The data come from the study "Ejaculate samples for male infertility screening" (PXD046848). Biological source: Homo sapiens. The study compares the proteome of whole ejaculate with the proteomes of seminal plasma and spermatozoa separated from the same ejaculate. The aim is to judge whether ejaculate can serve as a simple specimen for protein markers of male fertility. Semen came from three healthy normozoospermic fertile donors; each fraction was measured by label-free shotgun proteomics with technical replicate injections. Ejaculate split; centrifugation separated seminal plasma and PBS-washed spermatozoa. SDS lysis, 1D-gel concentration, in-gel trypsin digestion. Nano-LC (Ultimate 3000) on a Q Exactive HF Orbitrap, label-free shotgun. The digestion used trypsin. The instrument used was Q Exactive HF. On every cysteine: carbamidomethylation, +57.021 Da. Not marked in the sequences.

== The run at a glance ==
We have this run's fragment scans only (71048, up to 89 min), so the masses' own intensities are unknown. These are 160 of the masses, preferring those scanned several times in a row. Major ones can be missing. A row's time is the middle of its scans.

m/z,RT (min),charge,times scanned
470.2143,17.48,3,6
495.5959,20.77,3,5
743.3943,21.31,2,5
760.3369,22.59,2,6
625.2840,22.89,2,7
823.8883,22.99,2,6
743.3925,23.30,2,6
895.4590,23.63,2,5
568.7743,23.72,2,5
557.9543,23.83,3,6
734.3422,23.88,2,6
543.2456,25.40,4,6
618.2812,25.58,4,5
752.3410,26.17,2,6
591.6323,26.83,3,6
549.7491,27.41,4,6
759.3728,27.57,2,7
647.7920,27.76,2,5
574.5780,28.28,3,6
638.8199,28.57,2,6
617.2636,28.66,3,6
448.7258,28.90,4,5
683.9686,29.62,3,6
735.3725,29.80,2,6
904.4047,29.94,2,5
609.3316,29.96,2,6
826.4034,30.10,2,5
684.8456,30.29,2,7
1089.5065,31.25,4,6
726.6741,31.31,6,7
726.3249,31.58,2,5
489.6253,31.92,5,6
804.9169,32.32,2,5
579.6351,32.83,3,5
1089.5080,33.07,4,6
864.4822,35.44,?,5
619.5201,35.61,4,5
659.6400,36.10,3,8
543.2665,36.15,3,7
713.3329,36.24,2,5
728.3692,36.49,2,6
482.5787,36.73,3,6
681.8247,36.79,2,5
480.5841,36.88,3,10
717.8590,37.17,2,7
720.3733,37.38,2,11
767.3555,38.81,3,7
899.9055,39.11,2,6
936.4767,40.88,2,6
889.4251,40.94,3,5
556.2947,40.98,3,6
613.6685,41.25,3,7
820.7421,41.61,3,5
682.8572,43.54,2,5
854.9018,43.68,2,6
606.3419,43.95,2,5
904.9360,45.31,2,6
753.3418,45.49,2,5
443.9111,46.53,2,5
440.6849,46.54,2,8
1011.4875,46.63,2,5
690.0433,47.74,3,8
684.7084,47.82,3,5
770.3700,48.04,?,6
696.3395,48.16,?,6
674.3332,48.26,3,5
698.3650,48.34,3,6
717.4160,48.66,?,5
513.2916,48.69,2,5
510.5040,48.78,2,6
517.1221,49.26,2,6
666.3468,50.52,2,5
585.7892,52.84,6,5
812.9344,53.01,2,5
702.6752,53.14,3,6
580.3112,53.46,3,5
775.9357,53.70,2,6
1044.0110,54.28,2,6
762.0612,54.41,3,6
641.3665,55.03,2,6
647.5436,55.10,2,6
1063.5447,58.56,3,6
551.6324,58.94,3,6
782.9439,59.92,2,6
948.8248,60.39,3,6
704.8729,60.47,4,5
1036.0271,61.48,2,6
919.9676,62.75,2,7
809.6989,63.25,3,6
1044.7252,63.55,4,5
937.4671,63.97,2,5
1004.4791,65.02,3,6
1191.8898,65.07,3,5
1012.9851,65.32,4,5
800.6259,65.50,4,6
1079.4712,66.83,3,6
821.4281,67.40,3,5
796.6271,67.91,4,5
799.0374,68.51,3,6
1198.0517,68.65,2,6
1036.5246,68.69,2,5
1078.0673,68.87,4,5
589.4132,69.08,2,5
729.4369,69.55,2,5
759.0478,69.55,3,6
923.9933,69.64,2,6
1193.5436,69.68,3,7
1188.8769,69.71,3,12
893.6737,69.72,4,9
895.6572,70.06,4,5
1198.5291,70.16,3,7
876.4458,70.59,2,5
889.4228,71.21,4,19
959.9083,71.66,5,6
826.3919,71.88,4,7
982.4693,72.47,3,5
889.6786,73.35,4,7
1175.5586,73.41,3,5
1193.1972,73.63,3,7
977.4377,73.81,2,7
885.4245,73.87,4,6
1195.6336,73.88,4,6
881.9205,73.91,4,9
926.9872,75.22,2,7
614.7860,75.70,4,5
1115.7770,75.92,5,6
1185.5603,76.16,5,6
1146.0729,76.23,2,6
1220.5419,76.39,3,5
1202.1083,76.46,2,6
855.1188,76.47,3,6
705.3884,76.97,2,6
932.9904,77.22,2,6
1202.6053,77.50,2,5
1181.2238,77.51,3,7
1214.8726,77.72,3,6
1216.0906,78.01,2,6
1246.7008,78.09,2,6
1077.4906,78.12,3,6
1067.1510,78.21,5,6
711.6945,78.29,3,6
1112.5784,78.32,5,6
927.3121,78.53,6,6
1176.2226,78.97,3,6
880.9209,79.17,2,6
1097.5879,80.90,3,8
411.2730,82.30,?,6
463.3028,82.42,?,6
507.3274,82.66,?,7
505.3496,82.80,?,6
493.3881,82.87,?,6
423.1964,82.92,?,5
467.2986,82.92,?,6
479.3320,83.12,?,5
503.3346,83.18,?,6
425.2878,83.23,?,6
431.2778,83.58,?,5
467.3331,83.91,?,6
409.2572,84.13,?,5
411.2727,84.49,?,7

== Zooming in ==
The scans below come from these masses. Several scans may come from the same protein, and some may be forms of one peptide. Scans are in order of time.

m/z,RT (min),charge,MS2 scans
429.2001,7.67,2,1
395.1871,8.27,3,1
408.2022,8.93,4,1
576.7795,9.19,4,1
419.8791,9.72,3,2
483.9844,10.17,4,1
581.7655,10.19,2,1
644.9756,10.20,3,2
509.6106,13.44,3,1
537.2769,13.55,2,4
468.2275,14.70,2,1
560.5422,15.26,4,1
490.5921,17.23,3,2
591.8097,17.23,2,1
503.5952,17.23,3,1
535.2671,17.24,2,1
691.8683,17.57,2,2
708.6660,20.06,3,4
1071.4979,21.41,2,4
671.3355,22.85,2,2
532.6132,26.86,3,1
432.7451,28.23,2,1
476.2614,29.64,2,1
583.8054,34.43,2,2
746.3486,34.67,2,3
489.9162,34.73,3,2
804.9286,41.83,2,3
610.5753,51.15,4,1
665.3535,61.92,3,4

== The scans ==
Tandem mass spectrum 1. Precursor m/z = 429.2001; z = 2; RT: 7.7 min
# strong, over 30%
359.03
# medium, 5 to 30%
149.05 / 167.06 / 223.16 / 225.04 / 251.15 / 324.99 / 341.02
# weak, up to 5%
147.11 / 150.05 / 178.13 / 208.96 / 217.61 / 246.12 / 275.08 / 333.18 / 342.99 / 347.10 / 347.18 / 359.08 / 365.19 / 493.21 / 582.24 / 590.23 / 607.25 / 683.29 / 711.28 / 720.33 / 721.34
First choice: HLNCGEK
Confidence: 0.99
Matched peaks: y1 147.11; a2 223.16; b2 251.15; y3 333.18; b3-H2O 347.18; b3 365.19; y4 493.21; b5 582.24; y5-NH3 590.23; y5 607.25; b6 711.28; y6 720.33

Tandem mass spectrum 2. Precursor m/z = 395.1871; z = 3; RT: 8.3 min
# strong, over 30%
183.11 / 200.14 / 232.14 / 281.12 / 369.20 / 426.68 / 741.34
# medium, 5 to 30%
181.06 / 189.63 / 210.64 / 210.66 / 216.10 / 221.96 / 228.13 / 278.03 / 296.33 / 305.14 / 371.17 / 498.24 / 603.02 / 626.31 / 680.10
First choice: NLSQDQEHGR
Confidence: 0.99
Matched peaks: a2 200.14; internal SQ 216.10; b2 228.13; y2 232.14; y5-NH3++ 305.14; y3 369.20; y6++ 371.17; y7-NH3++ 426.68; y4 498.24; y5 626.31; y6 741.34

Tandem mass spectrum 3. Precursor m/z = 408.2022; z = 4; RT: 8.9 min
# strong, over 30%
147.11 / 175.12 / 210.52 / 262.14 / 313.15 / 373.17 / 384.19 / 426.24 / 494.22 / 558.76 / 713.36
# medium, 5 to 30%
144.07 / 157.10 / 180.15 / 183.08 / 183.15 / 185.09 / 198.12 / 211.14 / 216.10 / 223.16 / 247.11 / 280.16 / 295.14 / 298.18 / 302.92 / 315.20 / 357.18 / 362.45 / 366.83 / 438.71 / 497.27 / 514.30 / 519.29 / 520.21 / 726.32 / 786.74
First choice: IPSQAQEYGHKEN[Deamidated]K
Confidence: 0.98
Matched peaks: y1 147.11; a2 183.15; b2 211.14; internal SQ 216.10; y2 262.14; b3-H2O 280.16; b3 298.18; internal PSQ 313.15; y6++ 357.18; y3-H2O 373.17; internal PSQA 384.19; b4 426.24; y7++ 438.71; y8-H2O++ 494.22; b5 497.27; y9-NH3++ 558.76; y6 713.36

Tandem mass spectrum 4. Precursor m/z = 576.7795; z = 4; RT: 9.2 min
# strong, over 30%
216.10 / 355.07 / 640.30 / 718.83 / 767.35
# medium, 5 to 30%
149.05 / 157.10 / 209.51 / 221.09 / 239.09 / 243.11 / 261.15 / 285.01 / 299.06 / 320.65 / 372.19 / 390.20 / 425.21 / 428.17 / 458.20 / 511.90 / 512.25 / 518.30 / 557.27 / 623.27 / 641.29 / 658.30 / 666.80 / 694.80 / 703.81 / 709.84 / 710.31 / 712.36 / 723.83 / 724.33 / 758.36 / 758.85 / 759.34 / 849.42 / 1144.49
First choice: SQNQVTIPSQDQEHGHKENK
Confidence: 0.99
Matched peaks: b2 216.10; internal QN 243.11; y2 261.15; y3-H2O 372.19; y3 390.20; y7++ 425.21; internal PSQD 428.17; b4 458.20; y13+++ 511.90; y4 518.30; b5 557.27; b6-H2O 640.30; b6-NH3 641.29; b6 658.30; y11-NH3++ 666.80; y12-NH3++ 710.31; y6 712.36; y12++ 718.83; y13-H2O++ 758.36; y13-NH3++ 758.85; y13++ 767.35; y7 849.42

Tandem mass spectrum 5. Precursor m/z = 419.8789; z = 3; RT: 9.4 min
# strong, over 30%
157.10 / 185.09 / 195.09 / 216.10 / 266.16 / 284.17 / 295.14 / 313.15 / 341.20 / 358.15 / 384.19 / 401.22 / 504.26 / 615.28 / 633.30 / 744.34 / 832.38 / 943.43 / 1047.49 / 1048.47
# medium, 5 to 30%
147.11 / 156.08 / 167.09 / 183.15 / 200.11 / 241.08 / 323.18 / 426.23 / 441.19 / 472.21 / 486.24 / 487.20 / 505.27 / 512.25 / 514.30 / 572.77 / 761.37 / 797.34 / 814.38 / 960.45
Relative to scan 3, the neutral mass is about 372.16 Da lighter. Shared peaks include scan 3's b4 and y1. Shifted by that mass: scan 3's y6 to 341.20 (y3 here).
First choice: IPSQAQEYGHK
Confidence: 0.99
Matched peaks: y1 147.11; internal PS-CO 157.10; internal GH-CO 167.09; a2 183.15; internal PS 185.09; internal GH 195.09; internal SQ 216.10; y2-H2O 266.16; y2 284.17; internal PSQ 313.15; y3-H2O 323.18; y3 341.20; internal YGH 358.15; internal PSQA 384.19; b4 426.23; y8-NH3++ 472.21; y4-H2O 486.24; internal EYGH 487.20; y4 504.26; internal PSQAQ 512.25; y10++ 572.77; y5-H2O 615.28; y5 633.30; y6-NH3 744.34; y6 761.37; y7-H2O 814.38; y7 832.38; y8-NH3 943.43; y8 960.45; y9 1047.49

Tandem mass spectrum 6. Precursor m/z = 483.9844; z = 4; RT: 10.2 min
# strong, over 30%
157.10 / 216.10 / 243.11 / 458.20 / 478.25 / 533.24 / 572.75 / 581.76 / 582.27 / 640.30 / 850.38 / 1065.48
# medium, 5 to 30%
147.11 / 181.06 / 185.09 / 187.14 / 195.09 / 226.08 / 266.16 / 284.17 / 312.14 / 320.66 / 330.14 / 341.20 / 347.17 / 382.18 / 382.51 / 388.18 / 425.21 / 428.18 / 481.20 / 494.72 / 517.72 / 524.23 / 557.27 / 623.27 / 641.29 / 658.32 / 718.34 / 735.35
Relative to scan 4, the neutral mass is about 371.18 Da lighter. The peaks in common include scan 4's b2, b4 and b5. Shifted by that mass, divided by the ion's charge: that scan's y12++ to 533.24 (y9++ here), y13++ to 581.76 (y10++ here), y13+++ to 388.18 (y10+++ here).
First choice: SQNQVTIPSQDQEHGHK
Confidence: 0.99
Matched peaks: y1 147.11; internal PS-CO 157.10; internal PS 185.09; internal HG 195.09; b2 216.10; internal QN 243.11; y2-H2O 266.16; y2 284.17; b3 330.14; y3 341.20; y10+++ 388.18; b4 458.20; y4 478.25; y8-NH3++ 481.20; y9-H2O++ 524.23; y9++ 533.24; b5 557.27; y10-H2O++ 572.75; y10++ 581.76; b6-H2O 640.30; b6-NH3 641.29; b6 658.32; y6-NH3 718.34; y6 735.35; y7 850.38; y9 1065.48

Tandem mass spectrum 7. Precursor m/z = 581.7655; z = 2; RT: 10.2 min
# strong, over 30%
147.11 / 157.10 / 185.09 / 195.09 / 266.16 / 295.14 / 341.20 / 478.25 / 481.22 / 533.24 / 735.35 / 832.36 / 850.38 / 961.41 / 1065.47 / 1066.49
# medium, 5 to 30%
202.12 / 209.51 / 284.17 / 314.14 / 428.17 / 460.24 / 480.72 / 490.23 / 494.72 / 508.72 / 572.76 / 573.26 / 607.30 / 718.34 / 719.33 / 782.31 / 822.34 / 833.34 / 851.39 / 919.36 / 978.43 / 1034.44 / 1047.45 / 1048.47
Compared with scan 6, the neutral mass is about 770.39 Da lighter. The peaks in common include that scan's y1, y2, y3, y4, y6, y7, y9 and y9++.
First choice: PSQDQEHGHK
Confidence: 0.99
Matched peaks: y1 147.11; a2 157.10; b2 185.09; internal HG 195.09; y2-H2O 266.16; y2 284.17; b3-H2O 295.14; y3 341.20; b4 428.17; y4-H2O 460.24; y4 478.25; y8-H2O++ 480.72; b9++ 508.72; y9++ 533.24; parent-H2O++ 572.76; parent-NH3++ 573.26; y5 607.30; y6-NH3 718.34; y6 735.35; b7 822.34; y7-H2O 832.36; y7-NH3 833.34; y7 850.38; y8-NH3 961.41; y8 978.43; y9-H2O 1047.45; y9 1065.47

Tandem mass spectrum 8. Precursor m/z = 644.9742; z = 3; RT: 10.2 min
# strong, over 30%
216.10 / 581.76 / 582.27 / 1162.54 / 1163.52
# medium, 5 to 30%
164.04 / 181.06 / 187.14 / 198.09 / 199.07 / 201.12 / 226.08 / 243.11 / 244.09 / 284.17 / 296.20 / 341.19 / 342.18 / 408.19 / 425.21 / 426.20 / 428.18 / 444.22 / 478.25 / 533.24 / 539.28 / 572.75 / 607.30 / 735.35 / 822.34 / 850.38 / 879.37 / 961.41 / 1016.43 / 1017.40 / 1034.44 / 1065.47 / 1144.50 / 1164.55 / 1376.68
The same neutral mass as scan 6, in a different charge state and at about the same time. Recurring here: scan 6's y2, y3, y4, y6, y7, y9, y9++ and y10++.
First choice: SQNQVTIPSQDQEHGHK
Confidence: 0.99
Matched peaks: b2-H2O 198.09; b2-NH3 199.07; internal VT 201.12; b2 216.10; internal QN 243.11; internal QD 244.09; y2 284.17; y3 341.19; internal NQV 342.18; y4 478.25; y9++ 533.24; y10++ 581.76; y5 607.30; y6 735.35; y7 850.38; y8-NH3 961.41; y9 1065.47; y10-H2O 1144.50; y10 1162.54; y12 1376.68

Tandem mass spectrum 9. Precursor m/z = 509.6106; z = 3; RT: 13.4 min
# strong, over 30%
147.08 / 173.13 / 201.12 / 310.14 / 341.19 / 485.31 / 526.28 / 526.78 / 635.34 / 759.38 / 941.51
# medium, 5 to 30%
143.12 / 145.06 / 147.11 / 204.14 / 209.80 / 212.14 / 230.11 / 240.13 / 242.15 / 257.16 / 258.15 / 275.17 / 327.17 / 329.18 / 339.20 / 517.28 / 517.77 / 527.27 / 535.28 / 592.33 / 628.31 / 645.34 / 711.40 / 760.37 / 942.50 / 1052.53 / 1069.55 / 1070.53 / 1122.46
First choice: GSISIQTEEKIHGK
Confidence: 0.99
Matched peaks: b2 145.06; y1 147.11; internal SI-CO 173.13; internal SI 201.12; y2 204.14; internal QT 230.11; b3-H2O 240.13; internal IQ 242.15; b3 258.15; b4-H2O 327.17; internal SIQ 329.18; y3 341.19; y9-H2O++ 526.28; y9-NH3++ 526.78; y9++ 535.28; y11++ 635.34; y6 711.40; y8 941.51; y9-NH3 1052.53; y9 1069.55

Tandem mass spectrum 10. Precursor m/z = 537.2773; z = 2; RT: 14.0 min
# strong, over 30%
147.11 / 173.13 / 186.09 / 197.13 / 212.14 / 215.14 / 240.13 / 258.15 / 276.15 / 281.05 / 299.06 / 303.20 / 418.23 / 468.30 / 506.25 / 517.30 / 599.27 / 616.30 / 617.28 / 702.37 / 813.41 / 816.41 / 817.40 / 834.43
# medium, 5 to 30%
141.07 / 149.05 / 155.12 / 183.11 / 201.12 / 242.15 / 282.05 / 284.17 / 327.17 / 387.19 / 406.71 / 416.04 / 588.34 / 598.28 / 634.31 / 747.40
First choice: no peptide assigned

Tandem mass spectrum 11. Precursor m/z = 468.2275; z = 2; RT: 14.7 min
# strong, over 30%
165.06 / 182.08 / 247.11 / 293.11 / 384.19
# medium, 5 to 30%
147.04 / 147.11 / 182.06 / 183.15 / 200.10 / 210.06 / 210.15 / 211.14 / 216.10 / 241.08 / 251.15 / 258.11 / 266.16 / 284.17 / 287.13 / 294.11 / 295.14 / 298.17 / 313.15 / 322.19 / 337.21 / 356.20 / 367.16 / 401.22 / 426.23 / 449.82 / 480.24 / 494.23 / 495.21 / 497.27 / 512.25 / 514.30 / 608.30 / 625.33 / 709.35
Against scan 3, this peptide measures about 694.34 Da lighter. Recurring here: scan 3's b2, b3, b4 and b5.
First choice: IPSQAQEY
Confidence: 0.99
Matched peaks: y1 182.08; a2 183.15; b2 211.14; internal SQA 287.13; y2-H2O 293.11; internal PSQ-H2O 295.14; b3 298.17; internal PSQ 313.15; b4 426.23; b5-NH3 480.24; b5 497.27; b6-NH3 608.30; b6 625.33

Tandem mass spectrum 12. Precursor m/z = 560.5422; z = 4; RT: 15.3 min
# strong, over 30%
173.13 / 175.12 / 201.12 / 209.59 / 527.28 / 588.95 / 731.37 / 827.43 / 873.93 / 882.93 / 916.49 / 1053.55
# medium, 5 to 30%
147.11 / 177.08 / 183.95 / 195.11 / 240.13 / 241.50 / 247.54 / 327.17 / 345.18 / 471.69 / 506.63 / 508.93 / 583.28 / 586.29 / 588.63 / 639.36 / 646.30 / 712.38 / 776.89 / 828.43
First choice: GSISIQTEEQIHGKSQNQVR
Confidence: 0.90
Matched peaks: internal SI-CO 173.13; y1 175.12; internal SI 201.12; b3-H2O 240.13; b4-H2O 327.17; b4 345.18; y9++ 527.28; y12++ 712.38; y6 731.37; y13++ 776.89; y14++ 827.43; y15-NH3++ 882.93; y8 916.49; y9 1053.55

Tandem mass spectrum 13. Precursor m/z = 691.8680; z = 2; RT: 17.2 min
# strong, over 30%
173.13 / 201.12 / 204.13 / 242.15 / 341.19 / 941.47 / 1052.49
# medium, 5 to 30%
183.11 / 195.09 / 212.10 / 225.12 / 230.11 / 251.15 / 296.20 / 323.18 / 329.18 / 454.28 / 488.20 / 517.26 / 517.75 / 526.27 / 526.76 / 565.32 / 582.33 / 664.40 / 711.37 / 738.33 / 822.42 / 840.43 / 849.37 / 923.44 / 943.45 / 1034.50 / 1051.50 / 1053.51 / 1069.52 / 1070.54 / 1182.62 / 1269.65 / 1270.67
First choice: ISIQTEEQIHGK
Confidence: 0.99
Matched peaks: a2 173.13; b2-H2O 183.11; internal HG 195.09; b2 201.12; y2 204.13; internal QT-H2O 212.10; internal QT 230.11; internal IQ 242.15; internal IH 251.15; b3-H2O 296.20; y3-H2O 323.18; internal SIQ 329.18; y3 341.19; y4 454.28; y9-H2O++ 526.27; y9-NH3++ 526.76; y5 582.33; y6 711.37; y7-H2O 822.42; y7 840.43; y8-H2O 923.44; y8 941.47; y9-H2O 1051.50; y9-NH3 1052.49; y9 1069.52; y10 1182.62; y11 1269.65

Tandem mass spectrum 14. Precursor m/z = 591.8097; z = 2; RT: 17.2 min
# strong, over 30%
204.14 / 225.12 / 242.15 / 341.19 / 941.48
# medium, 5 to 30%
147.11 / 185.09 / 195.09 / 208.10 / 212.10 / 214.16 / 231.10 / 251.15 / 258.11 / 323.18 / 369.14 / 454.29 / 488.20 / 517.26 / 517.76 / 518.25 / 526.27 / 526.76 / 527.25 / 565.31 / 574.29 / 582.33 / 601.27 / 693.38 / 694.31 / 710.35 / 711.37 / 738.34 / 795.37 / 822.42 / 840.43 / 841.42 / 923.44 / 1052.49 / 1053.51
Compared with scan 13, this peptide measures about 200.12 Da lighter. Recurring here: scan 13's y2, y3, y4, y5, y6, y7 and y8.
First choice: IQTEEQIHGK
Confidence: 0.99
Matched peaks: y1 147.11; internal HG 195.09; y2 204.14; a2 214.16; b2-NH3 225.12; internal TE 231.10; b2 242.15; internal IH 251.15; y3-H2O 323.18; y3 341.19; y4 454.29; internal QTEE 488.20; y9-H2O++ 526.27; y9-NH3++ 526.76; y5-NH3 565.31; y5 582.33; b5 601.27; y6-H2O 693.38; y6 711.37; y7-H2O 822.42; y7 840.43; y8 941.48; y9-NH3 1052.49

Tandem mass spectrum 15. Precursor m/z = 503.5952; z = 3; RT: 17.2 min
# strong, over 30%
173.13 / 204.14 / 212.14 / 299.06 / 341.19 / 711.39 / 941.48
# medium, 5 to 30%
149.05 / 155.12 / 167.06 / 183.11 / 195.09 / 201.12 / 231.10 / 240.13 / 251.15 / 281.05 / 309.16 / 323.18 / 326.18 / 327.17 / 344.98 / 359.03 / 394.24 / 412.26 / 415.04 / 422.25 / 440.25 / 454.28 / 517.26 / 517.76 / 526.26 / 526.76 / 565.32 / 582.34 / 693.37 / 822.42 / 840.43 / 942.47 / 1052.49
First choice: unassigned

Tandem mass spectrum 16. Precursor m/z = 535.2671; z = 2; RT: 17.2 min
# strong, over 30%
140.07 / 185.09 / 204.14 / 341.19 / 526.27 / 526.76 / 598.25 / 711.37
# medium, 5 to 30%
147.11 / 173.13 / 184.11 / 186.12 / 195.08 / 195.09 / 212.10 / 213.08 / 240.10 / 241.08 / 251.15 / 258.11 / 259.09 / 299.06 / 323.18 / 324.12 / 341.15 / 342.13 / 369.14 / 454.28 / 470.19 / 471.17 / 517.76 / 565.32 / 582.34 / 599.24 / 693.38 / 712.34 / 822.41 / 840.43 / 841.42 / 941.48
Compared with scan 14, the neutral mass is about 113.09 Da lighter. The peaks in common include that scan's y1, y2, y3, y4, y5, y6, y7 and y8.
First choice: QTEEQIHGK
Confidence: 0.99
Matched peaks: y1 147.11; y2-H2O 186.12; internal HG 195.09; y2 204.14; b2-H2O 212.10; b2-NH3 213.08; internal EQ-H2O 240.10; internal EE-H2O 241.08; internal IH 251.15; internal EQ 258.11; internal EE 259.09; y3-H2O 323.18; b3-H2O 341.15; y3 341.19; b3-NH3 342.13; y4 454.28; b4-H2O 470.19; b4-NH3 471.17; parent-H2O++ 526.27; parent-NH3++ 526.76; y5-NH3 565.32; y5 582.34; b5-H2O 598.25; b5-NH3 599.24; y6-H2O 693.38; y6 711.37; y7-H2O 822.41; y7 840.43; y8 941.48

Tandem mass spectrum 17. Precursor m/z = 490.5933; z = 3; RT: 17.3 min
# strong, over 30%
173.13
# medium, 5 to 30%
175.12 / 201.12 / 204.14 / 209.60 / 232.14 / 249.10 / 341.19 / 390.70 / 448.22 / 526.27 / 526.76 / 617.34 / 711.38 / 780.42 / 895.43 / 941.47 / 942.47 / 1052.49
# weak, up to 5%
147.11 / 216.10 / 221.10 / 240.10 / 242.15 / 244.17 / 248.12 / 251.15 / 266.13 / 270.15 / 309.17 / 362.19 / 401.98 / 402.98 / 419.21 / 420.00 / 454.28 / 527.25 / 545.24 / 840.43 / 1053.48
Against scan 13, the neutral mass is about 87.04 Da heavier. Recurring here: that scan's y2, y3, y4, y6, y7 and y8.
First choice: SISIQTEEQIHGK
Confidence: 0.99
Matched peaks: y1 147.11; a2 173.13; b2 201.12; y2 204.14; internal IQ 242.15; internal IH 251.15; b3-H2O 270.15; y3 341.19; y4 454.28; y9-H2O++ 526.27; y9-NH3++ 526.76; y6 711.38; y7 840.43; y8 941.47; y9-NH3 1052.49

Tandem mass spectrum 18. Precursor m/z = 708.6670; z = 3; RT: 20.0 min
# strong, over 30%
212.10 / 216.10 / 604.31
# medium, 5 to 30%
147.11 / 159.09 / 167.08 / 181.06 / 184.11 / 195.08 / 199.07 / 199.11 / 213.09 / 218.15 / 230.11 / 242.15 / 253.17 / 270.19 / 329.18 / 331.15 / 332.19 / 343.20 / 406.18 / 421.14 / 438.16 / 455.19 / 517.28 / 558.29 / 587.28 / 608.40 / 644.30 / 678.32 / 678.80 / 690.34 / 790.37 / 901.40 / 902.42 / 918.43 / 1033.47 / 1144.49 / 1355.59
First choice: unknown

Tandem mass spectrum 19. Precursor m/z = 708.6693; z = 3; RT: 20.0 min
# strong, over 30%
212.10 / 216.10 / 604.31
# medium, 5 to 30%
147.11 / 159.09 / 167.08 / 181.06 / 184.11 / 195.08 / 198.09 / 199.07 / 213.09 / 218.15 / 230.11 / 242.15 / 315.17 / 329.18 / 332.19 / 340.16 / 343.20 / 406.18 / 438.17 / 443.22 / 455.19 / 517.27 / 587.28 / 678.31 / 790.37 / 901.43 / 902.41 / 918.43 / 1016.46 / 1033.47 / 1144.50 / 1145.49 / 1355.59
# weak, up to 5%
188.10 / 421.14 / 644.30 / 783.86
First choice: SQIQTPNPN[Ammonia-loss]QDQWSGQNAK
Confidence: 0.35
Next best: SQIQTPNPNQ[Ammonia-loss]DQWSGQNAK (prob. 0.35)
Too few site-determining ions to place the modification firmly.
Matched peaks (best match): y1 147.11; imm W 159.09; internal PN-CO 184.11; a2 188.10; b2-H2O 198.09; b2-NH3 199.07; internal PN 212.10; b2 216.10; y2 218.15; internal QT 230.11; internal QI 242.15; y3-NH3 315.17; b3 329.18; y3 332.19; internal IQT 343.20; y4-NH3 443.22; y5 517.27; y6-NH3 587.28; y6 604.31; y12++ 678.31; y14++ 783.86; y7 790.37; y8-NH3 901.43; y8 918.43; y9-NH3 1016.46; y9 1033.47; y10-NH3 1144.50; y12 1355.59

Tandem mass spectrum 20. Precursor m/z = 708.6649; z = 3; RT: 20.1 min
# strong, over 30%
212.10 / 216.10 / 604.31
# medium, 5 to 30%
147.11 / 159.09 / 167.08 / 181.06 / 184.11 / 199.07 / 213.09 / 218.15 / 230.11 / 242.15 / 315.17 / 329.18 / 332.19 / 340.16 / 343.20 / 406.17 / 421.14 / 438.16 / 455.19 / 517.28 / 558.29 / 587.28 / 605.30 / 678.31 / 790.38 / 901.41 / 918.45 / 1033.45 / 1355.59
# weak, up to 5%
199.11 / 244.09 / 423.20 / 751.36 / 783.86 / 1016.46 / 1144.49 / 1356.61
First choice: SQIQTPNPN[Ammonia-loss]QDQWSGQNAK
Confidence: 0.30
Next best: SQIQTPNPNQ[Ammonia-loss]DQWSGQNAK (prob. 0.25); SQIQTPNPNQDQ[Ammonia-loss]WSGQNAK (prob. 0.15)
Too few site-determining ions to place the modification firmly.
Matched peaks (best match): y1 147.11; imm W 159.09; internal PN-CO 184.11; b2-NH3 199.07; internal TP 199.11; internal PN 212.10; b2 216.10; y2 218.15; internal QT 230.11; internal QI 242.15; internal QD 244.09; y3-NH3 315.17; b3 329.18; y3 332.19; internal IQT 343.20; y5 517.28; b5 558.29; y6-NH3 587.28; y6 604.31; y12++ 678.31; b7-H2O 751.36; y14++ 783.86; y7 790.38; y8-NH3 901.41; y8 918.45; y9-NH3 1016.46; y9 1033.45; y10-NH3 1144.49; y12 1355.59

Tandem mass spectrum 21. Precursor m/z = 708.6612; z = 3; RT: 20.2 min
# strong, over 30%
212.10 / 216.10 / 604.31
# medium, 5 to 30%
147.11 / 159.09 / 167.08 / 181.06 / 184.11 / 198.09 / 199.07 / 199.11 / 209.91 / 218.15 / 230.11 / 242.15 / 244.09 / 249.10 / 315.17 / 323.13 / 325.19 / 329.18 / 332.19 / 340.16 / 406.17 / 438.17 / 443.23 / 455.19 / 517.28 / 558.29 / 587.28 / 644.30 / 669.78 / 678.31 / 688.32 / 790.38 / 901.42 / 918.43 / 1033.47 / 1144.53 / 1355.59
First choice: none found

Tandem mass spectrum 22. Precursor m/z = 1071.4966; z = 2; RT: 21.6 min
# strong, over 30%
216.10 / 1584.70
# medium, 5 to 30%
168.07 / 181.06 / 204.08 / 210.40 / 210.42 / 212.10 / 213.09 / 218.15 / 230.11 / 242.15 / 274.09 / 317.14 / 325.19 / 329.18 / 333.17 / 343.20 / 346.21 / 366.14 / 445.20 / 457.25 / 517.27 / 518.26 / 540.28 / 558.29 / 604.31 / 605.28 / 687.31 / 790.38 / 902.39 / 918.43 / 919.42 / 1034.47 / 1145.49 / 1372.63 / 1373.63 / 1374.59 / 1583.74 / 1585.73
First choice: SQIQTPNPNQDQWSGQN[Deamidated]AK
Confidence: 0.80
Next best: SQIQTPNPNQDQ[Deamidated]WSGQNAK (prob. 0.15)
Too few site-determining ions to place the modification firmly.
Matched peaks (best match): internal PN 212.10; b2 216.10; y2 218.15; internal QT 230.11; internal QI 242.15; internal IQT-H2O 325.19; b3 329.18; y3 333.17; internal IQT 343.20; b4 457.25; y5 518.26; b5-H2O 540.28; b5 558.29; y6 605.28; y12++ 687.31; y8-NH3 902.39; y8 919.42; y9 1034.47; y10-NH3 1145.49; y12 1373.63; y14 1584.70

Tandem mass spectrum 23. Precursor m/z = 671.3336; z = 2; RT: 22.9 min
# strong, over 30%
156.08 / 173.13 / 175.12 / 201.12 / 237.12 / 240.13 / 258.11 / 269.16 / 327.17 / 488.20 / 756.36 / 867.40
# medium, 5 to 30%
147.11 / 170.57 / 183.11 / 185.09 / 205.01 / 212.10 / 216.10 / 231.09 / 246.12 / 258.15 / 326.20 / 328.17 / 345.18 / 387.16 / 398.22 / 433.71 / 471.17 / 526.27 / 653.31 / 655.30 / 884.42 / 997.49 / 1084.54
First choice: GSISIQTEEQIH
Confidence: 0.99
Matched peaks: y1 156.08; internal SI-CO 173.13; internal SI-H2O 183.11; internal SI 201.12; b3-H2O 240.13; internal EQ 258.11; b3 258.15; y2 269.16; b4-H2O 327.17; b4 345.18; internal EEQ 387.16; internal QTEE 488.20; y4 526.27; y5 655.30; y6 756.36; y7-NH3 867.40; y7 884.42; y8 997.49; y9 1084.54

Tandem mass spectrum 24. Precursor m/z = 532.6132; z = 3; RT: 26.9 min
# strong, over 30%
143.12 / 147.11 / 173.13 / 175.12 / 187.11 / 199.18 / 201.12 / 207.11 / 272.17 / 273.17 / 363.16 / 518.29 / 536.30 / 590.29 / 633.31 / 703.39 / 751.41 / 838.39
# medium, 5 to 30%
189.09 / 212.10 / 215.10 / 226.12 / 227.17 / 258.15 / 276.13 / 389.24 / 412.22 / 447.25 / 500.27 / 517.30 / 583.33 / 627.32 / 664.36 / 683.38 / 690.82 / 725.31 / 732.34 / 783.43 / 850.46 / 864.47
First choice: KDVSQSSISFQIEK
Confidence: 0.99
Matched peaks: y1 147.11; b2-H2O 226.12; y2-H2O 258.15; internal SFQ 363.16; y3 389.24; b4-H2O 412.22; y4-NH3 500.27; y4 517.30; y11++ 627.32; y5 664.36; b7 732.34; y6 751.41; y7 864.47

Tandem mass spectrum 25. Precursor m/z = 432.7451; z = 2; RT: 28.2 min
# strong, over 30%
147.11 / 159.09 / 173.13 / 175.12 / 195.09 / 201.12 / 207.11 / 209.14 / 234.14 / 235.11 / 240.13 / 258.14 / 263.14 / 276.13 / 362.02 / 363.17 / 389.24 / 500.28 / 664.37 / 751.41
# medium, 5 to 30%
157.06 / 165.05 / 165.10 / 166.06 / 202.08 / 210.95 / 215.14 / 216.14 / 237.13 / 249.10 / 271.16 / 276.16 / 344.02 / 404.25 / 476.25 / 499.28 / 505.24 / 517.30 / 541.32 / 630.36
Against scan 24, the neutral mass is about 731.34 Da lighter. Shared peaks include that scan's y1, y3, y4, y5 and y6.
First choice: ISFQIEK
Confidence: 0.99
Matched peaks: y1 147.11; a2 173.13; b2 201.12; y2-H2O 258.14; y2 276.16; internal SFQ 363.17; y3 389.24; b4 476.25; y4-H2O 499.28; y4-NH3 500.28; y4 517.30; y5 664.37; y6 751.41

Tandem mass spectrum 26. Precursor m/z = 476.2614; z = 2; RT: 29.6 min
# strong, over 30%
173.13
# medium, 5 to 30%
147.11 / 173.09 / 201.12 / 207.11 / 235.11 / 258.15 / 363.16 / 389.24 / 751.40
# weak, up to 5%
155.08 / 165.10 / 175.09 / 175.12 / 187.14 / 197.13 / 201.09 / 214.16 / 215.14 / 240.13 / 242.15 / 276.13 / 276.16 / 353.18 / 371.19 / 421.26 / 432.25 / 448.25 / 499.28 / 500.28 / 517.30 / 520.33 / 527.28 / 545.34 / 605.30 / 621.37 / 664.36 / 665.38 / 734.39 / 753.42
Against scan 25, the neutral mass is about 87.03 Da heavier. Shared peaks include scan 25's y1, y3, y4, y5 and y6.
First choice: SISFQIEK
Confidence: 0.99
Matched peaks: y1 147.11; a2 173.13; b2 201.12; internal SF-CO 207.11; internal QI-CO 214.16; internal SF 235.11; internal QI 242.15; y2-H2O 258.15; internal FQ 276.13; internal QIE-H2O 353.18; internal SFQ 363.16; internal QIE 371.19; y3 389.24; y4-H2O 499.28; y4-NH3 500.28; y4 517.30; y5 664.36; y6 751.40

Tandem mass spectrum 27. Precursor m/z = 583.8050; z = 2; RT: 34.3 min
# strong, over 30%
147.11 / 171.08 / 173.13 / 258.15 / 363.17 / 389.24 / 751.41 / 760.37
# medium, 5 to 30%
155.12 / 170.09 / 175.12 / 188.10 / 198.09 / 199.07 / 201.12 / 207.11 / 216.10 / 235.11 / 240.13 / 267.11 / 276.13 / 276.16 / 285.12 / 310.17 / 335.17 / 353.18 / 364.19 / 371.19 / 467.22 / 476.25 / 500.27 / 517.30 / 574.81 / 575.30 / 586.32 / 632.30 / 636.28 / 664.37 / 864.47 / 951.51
Against scan 26, this peptide measures about 215.09 Da heavier. The peaks in common include that scan's y1, y3, y4, y5 and y6.
First choice: QSSISFQIEK
Confidence: 0.99
Matched peaks: y1 147.11; internal SI-CO 173.13; a2 188.10; b2-H2O 198.09; b2-NH3 199.07; internal SI 201.12; internal SF-CO 207.11; b2 216.10; internal SF 235.11; y2-H2O 258.15; internal FQ 276.13; y2 276.16; b3-H2O 285.12; internal QIE-H2O 353.18; internal SFQ 363.17; internal QIE 371.19; y3 389.24; internal ISFQ 476.25; y4-NH3 500.27; y4 517.30; parent-H2O++ 574.81; parent-NH3++ 575.30; b6-H2O 632.30; y5 664.37; y6 751.41; b7-H2O 760.37; y7 864.47; y8 951.51

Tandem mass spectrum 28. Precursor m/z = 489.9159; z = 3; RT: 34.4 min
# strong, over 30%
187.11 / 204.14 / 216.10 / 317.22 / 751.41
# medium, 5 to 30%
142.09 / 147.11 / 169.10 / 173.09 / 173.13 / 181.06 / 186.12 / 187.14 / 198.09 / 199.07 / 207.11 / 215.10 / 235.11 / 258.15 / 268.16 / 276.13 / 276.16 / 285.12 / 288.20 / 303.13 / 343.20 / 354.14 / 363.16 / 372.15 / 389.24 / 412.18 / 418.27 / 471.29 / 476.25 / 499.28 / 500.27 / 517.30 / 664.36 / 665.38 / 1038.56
Relative to scan 24, this peptide measures about 128.09 Da lighter. The peaks in common include that scan's y1, y3, y4, y5 and y6.
First choice: DVSQSSISFQIEK
Confidence: 0.99
Matched peaks: y1 147.11; y3-H2O++ 186.12; a2 187.11; internal SF-CO 207.11; b2 215.10; internal SF 235.11; y2-H2O 258.15; internal FQ 276.13; y2 276.16; internal SQS 303.13; y3 389.24; b4-H2O 412.18; y4-H2O 499.28; y4-NH3 500.27; y4 517.30; y5 664.36; y6 751.41; y9 1038.56

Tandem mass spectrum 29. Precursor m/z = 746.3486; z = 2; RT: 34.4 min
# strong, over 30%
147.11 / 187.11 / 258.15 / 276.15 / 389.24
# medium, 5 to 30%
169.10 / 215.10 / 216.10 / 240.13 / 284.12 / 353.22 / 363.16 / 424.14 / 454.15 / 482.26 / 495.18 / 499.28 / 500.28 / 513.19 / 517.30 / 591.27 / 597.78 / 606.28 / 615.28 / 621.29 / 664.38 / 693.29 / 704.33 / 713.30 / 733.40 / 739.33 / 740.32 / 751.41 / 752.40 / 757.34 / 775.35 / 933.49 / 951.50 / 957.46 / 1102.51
Compared with scan 28, the neutral mass is about 23.96 Da heavier. The peaks in common include that scan's y1, y2, y3, y4, y5 and y6.
First choice: DVSQSSISFQIEK and an aluminium ion in place of three protons (+23.958 Da), position not fixed by the fragments
Confidence: 0.90
Matched peaks: y1 147.11; internal VS-H2O 169.10; internal VS 187.11; internal SQ 216.10; y2-H2O 258.15; y2 276.15; internal SFQ 363.16; y3 389.24; b4 454.15; y4-H2O 499.28; y4-NH3 500.28; y4 517.30; y5 664.38; y6-H2O 733.40; y6 751.41; y8-H2O 933.49; y8 951.50

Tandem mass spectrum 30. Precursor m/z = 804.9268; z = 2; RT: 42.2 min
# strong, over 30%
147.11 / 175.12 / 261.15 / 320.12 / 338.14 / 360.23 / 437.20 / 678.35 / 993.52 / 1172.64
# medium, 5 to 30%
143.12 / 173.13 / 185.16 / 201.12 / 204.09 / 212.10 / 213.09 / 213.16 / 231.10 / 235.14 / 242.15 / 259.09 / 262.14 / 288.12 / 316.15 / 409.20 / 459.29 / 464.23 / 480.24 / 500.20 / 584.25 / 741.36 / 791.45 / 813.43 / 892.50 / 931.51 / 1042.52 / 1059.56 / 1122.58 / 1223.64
First choice: SSYVLQTEELVVNK
Confidence: 0.99
Matched peaks: y1 147.11; internal VL-CO 185.16; internal TE-H2O 213.09; internal VL 213.16; internal TE 231.10; internal LQ 242.15; internal EE 259.09; y2 261.15; b3-H2O 320.12; b3 338.14; y3 360.23; b4 437.20; y4 459.29; b6 678.35; y7-NH3 813.43; y8 931.51; y9 1059.56; y10 1172.64

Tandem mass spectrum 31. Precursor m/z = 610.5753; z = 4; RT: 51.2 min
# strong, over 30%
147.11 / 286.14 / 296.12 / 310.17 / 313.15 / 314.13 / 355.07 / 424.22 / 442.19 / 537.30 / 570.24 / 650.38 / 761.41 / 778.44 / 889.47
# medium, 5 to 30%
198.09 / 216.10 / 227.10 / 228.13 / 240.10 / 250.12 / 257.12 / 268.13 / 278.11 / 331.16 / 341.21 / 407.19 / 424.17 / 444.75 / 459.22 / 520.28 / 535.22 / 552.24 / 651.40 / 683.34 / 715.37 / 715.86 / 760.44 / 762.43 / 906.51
First choice: unknown

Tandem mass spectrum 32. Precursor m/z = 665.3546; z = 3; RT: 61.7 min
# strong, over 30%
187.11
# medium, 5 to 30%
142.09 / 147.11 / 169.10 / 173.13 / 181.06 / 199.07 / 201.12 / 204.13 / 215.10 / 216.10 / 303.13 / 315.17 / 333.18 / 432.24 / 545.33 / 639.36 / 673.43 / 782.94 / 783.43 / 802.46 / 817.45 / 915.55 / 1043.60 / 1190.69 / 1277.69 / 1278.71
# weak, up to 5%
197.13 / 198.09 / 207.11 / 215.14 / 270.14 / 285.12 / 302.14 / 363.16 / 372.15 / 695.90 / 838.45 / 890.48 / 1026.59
Compared with scan 28, this peptide measures about 526.32 Da heavier. Recurring here: scan 28's b2 and y1. Shifted by that mass: scan 28's y2 to 802.46 (y7 here), y3 to 915.55 (y8 here), y4 to 1043.60 (y9 here), y5 to 1190.69 (y10 here), y6 to 1277.69 (y11 here).
First choice: DVSQSSISFQIEKLVEGK
Confidence: 0.99
Matched peaks: y1 147.11; internal SI-CO 173.13; a2 187.11; internal SQ-H2O 198.09; internal SI 201.12; y2 204.13; b2 215.10; internal SQ 216.10; internal SQS-H2O 285.12; b3 302.14; internal SQS 303.13; y3-H2O 315.17; y3 333.18; internal SFQ 363.16; y4 432.24; y5 545.33; y11++ 639.36; y6 673.43; y12++ 695.90; y14++ 782.94; y7 802.46; y15-NH3++ 838.45; y16++ 890.48; y8 915.55; y9-NH3 1026.59; y9 1043.60; y10 1190.69; y11 1277.69

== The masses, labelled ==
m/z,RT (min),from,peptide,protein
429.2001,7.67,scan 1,HLNCGEK,SEMG2
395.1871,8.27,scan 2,NLSQDQEHGR,SEMG2
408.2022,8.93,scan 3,IPSQAQEYGHKEN[Deamidated]K,SEMG2
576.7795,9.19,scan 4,SQNQVTIPSQDQEHGHKENK,SEMG2
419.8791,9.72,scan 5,IPSQAQEYGHK,SEMG2
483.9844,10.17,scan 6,SQNQVTIPSQDQEHGHK,SEMG2
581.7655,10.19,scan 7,PSQDQEHGHK,SEMG2
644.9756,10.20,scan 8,SQNQVTIPSQDQEHGHK,SEMG2
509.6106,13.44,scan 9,GSISIQTEEKIHGK,SEMG2
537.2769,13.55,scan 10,unknown,-
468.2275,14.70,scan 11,IPSQAQEY,SEMG2
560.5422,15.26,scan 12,GSISIQTEEQIHGKSQNQVR,SEMG2
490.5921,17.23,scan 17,SISIQTEEQIHGK,SEMG2
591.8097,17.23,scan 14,IQTEEQIHGK,SEMG2
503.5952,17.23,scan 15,unknown,-
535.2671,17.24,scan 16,QTEEQIHGK,SEMG2
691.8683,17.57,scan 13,ISIQTEEQIHGK,SEMG2
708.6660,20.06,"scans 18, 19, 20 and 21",SQIQTPNPN[Ammonia-loss]QDQWSGQNAK (only a guess),"SEMG2, if the peptide is right"
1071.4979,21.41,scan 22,SQIQTPNPNQDQWSGQN[Deamidated]AK (site uncertain),SEMG2
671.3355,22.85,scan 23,GSISIQTEEQIH,SEMG2
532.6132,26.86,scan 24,KDVSQSSISFQIEK,SEMG2
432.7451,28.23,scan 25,ISFQIEK,SEMG2
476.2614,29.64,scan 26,SISFQIEK,SEMG2
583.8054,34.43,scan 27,QSSISFQIEK,SEMG2
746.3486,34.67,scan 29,"DVSQSSISFQIEK plus an aluminium ion in place of three protons (+23.958 Da), site not determined",SEMG2
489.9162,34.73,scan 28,DVSQSSISFQIEK,SEMG2
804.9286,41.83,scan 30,SSYVLQTEELVVNK,SEMG2
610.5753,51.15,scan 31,unknown,-
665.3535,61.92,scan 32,DVSQSSISFQIEKLVEGK,SEMG2

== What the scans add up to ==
- Scans 1, 2, 3, 4, 5, 6, 7, 8, 9, 11, 12, 13, 14, 16, 17, 22, 23, 24, 25, 26, 27, 28, 29, 30 and 32: 23 peptides of Semenogelin-2 (SEMG2, Q02383). These scans cover residues 192-205, 272-281, 312-325, 357-363, 372-405, 446-465 and 487-524 of its 582 residues. Scans 19 and 20 may belong here too.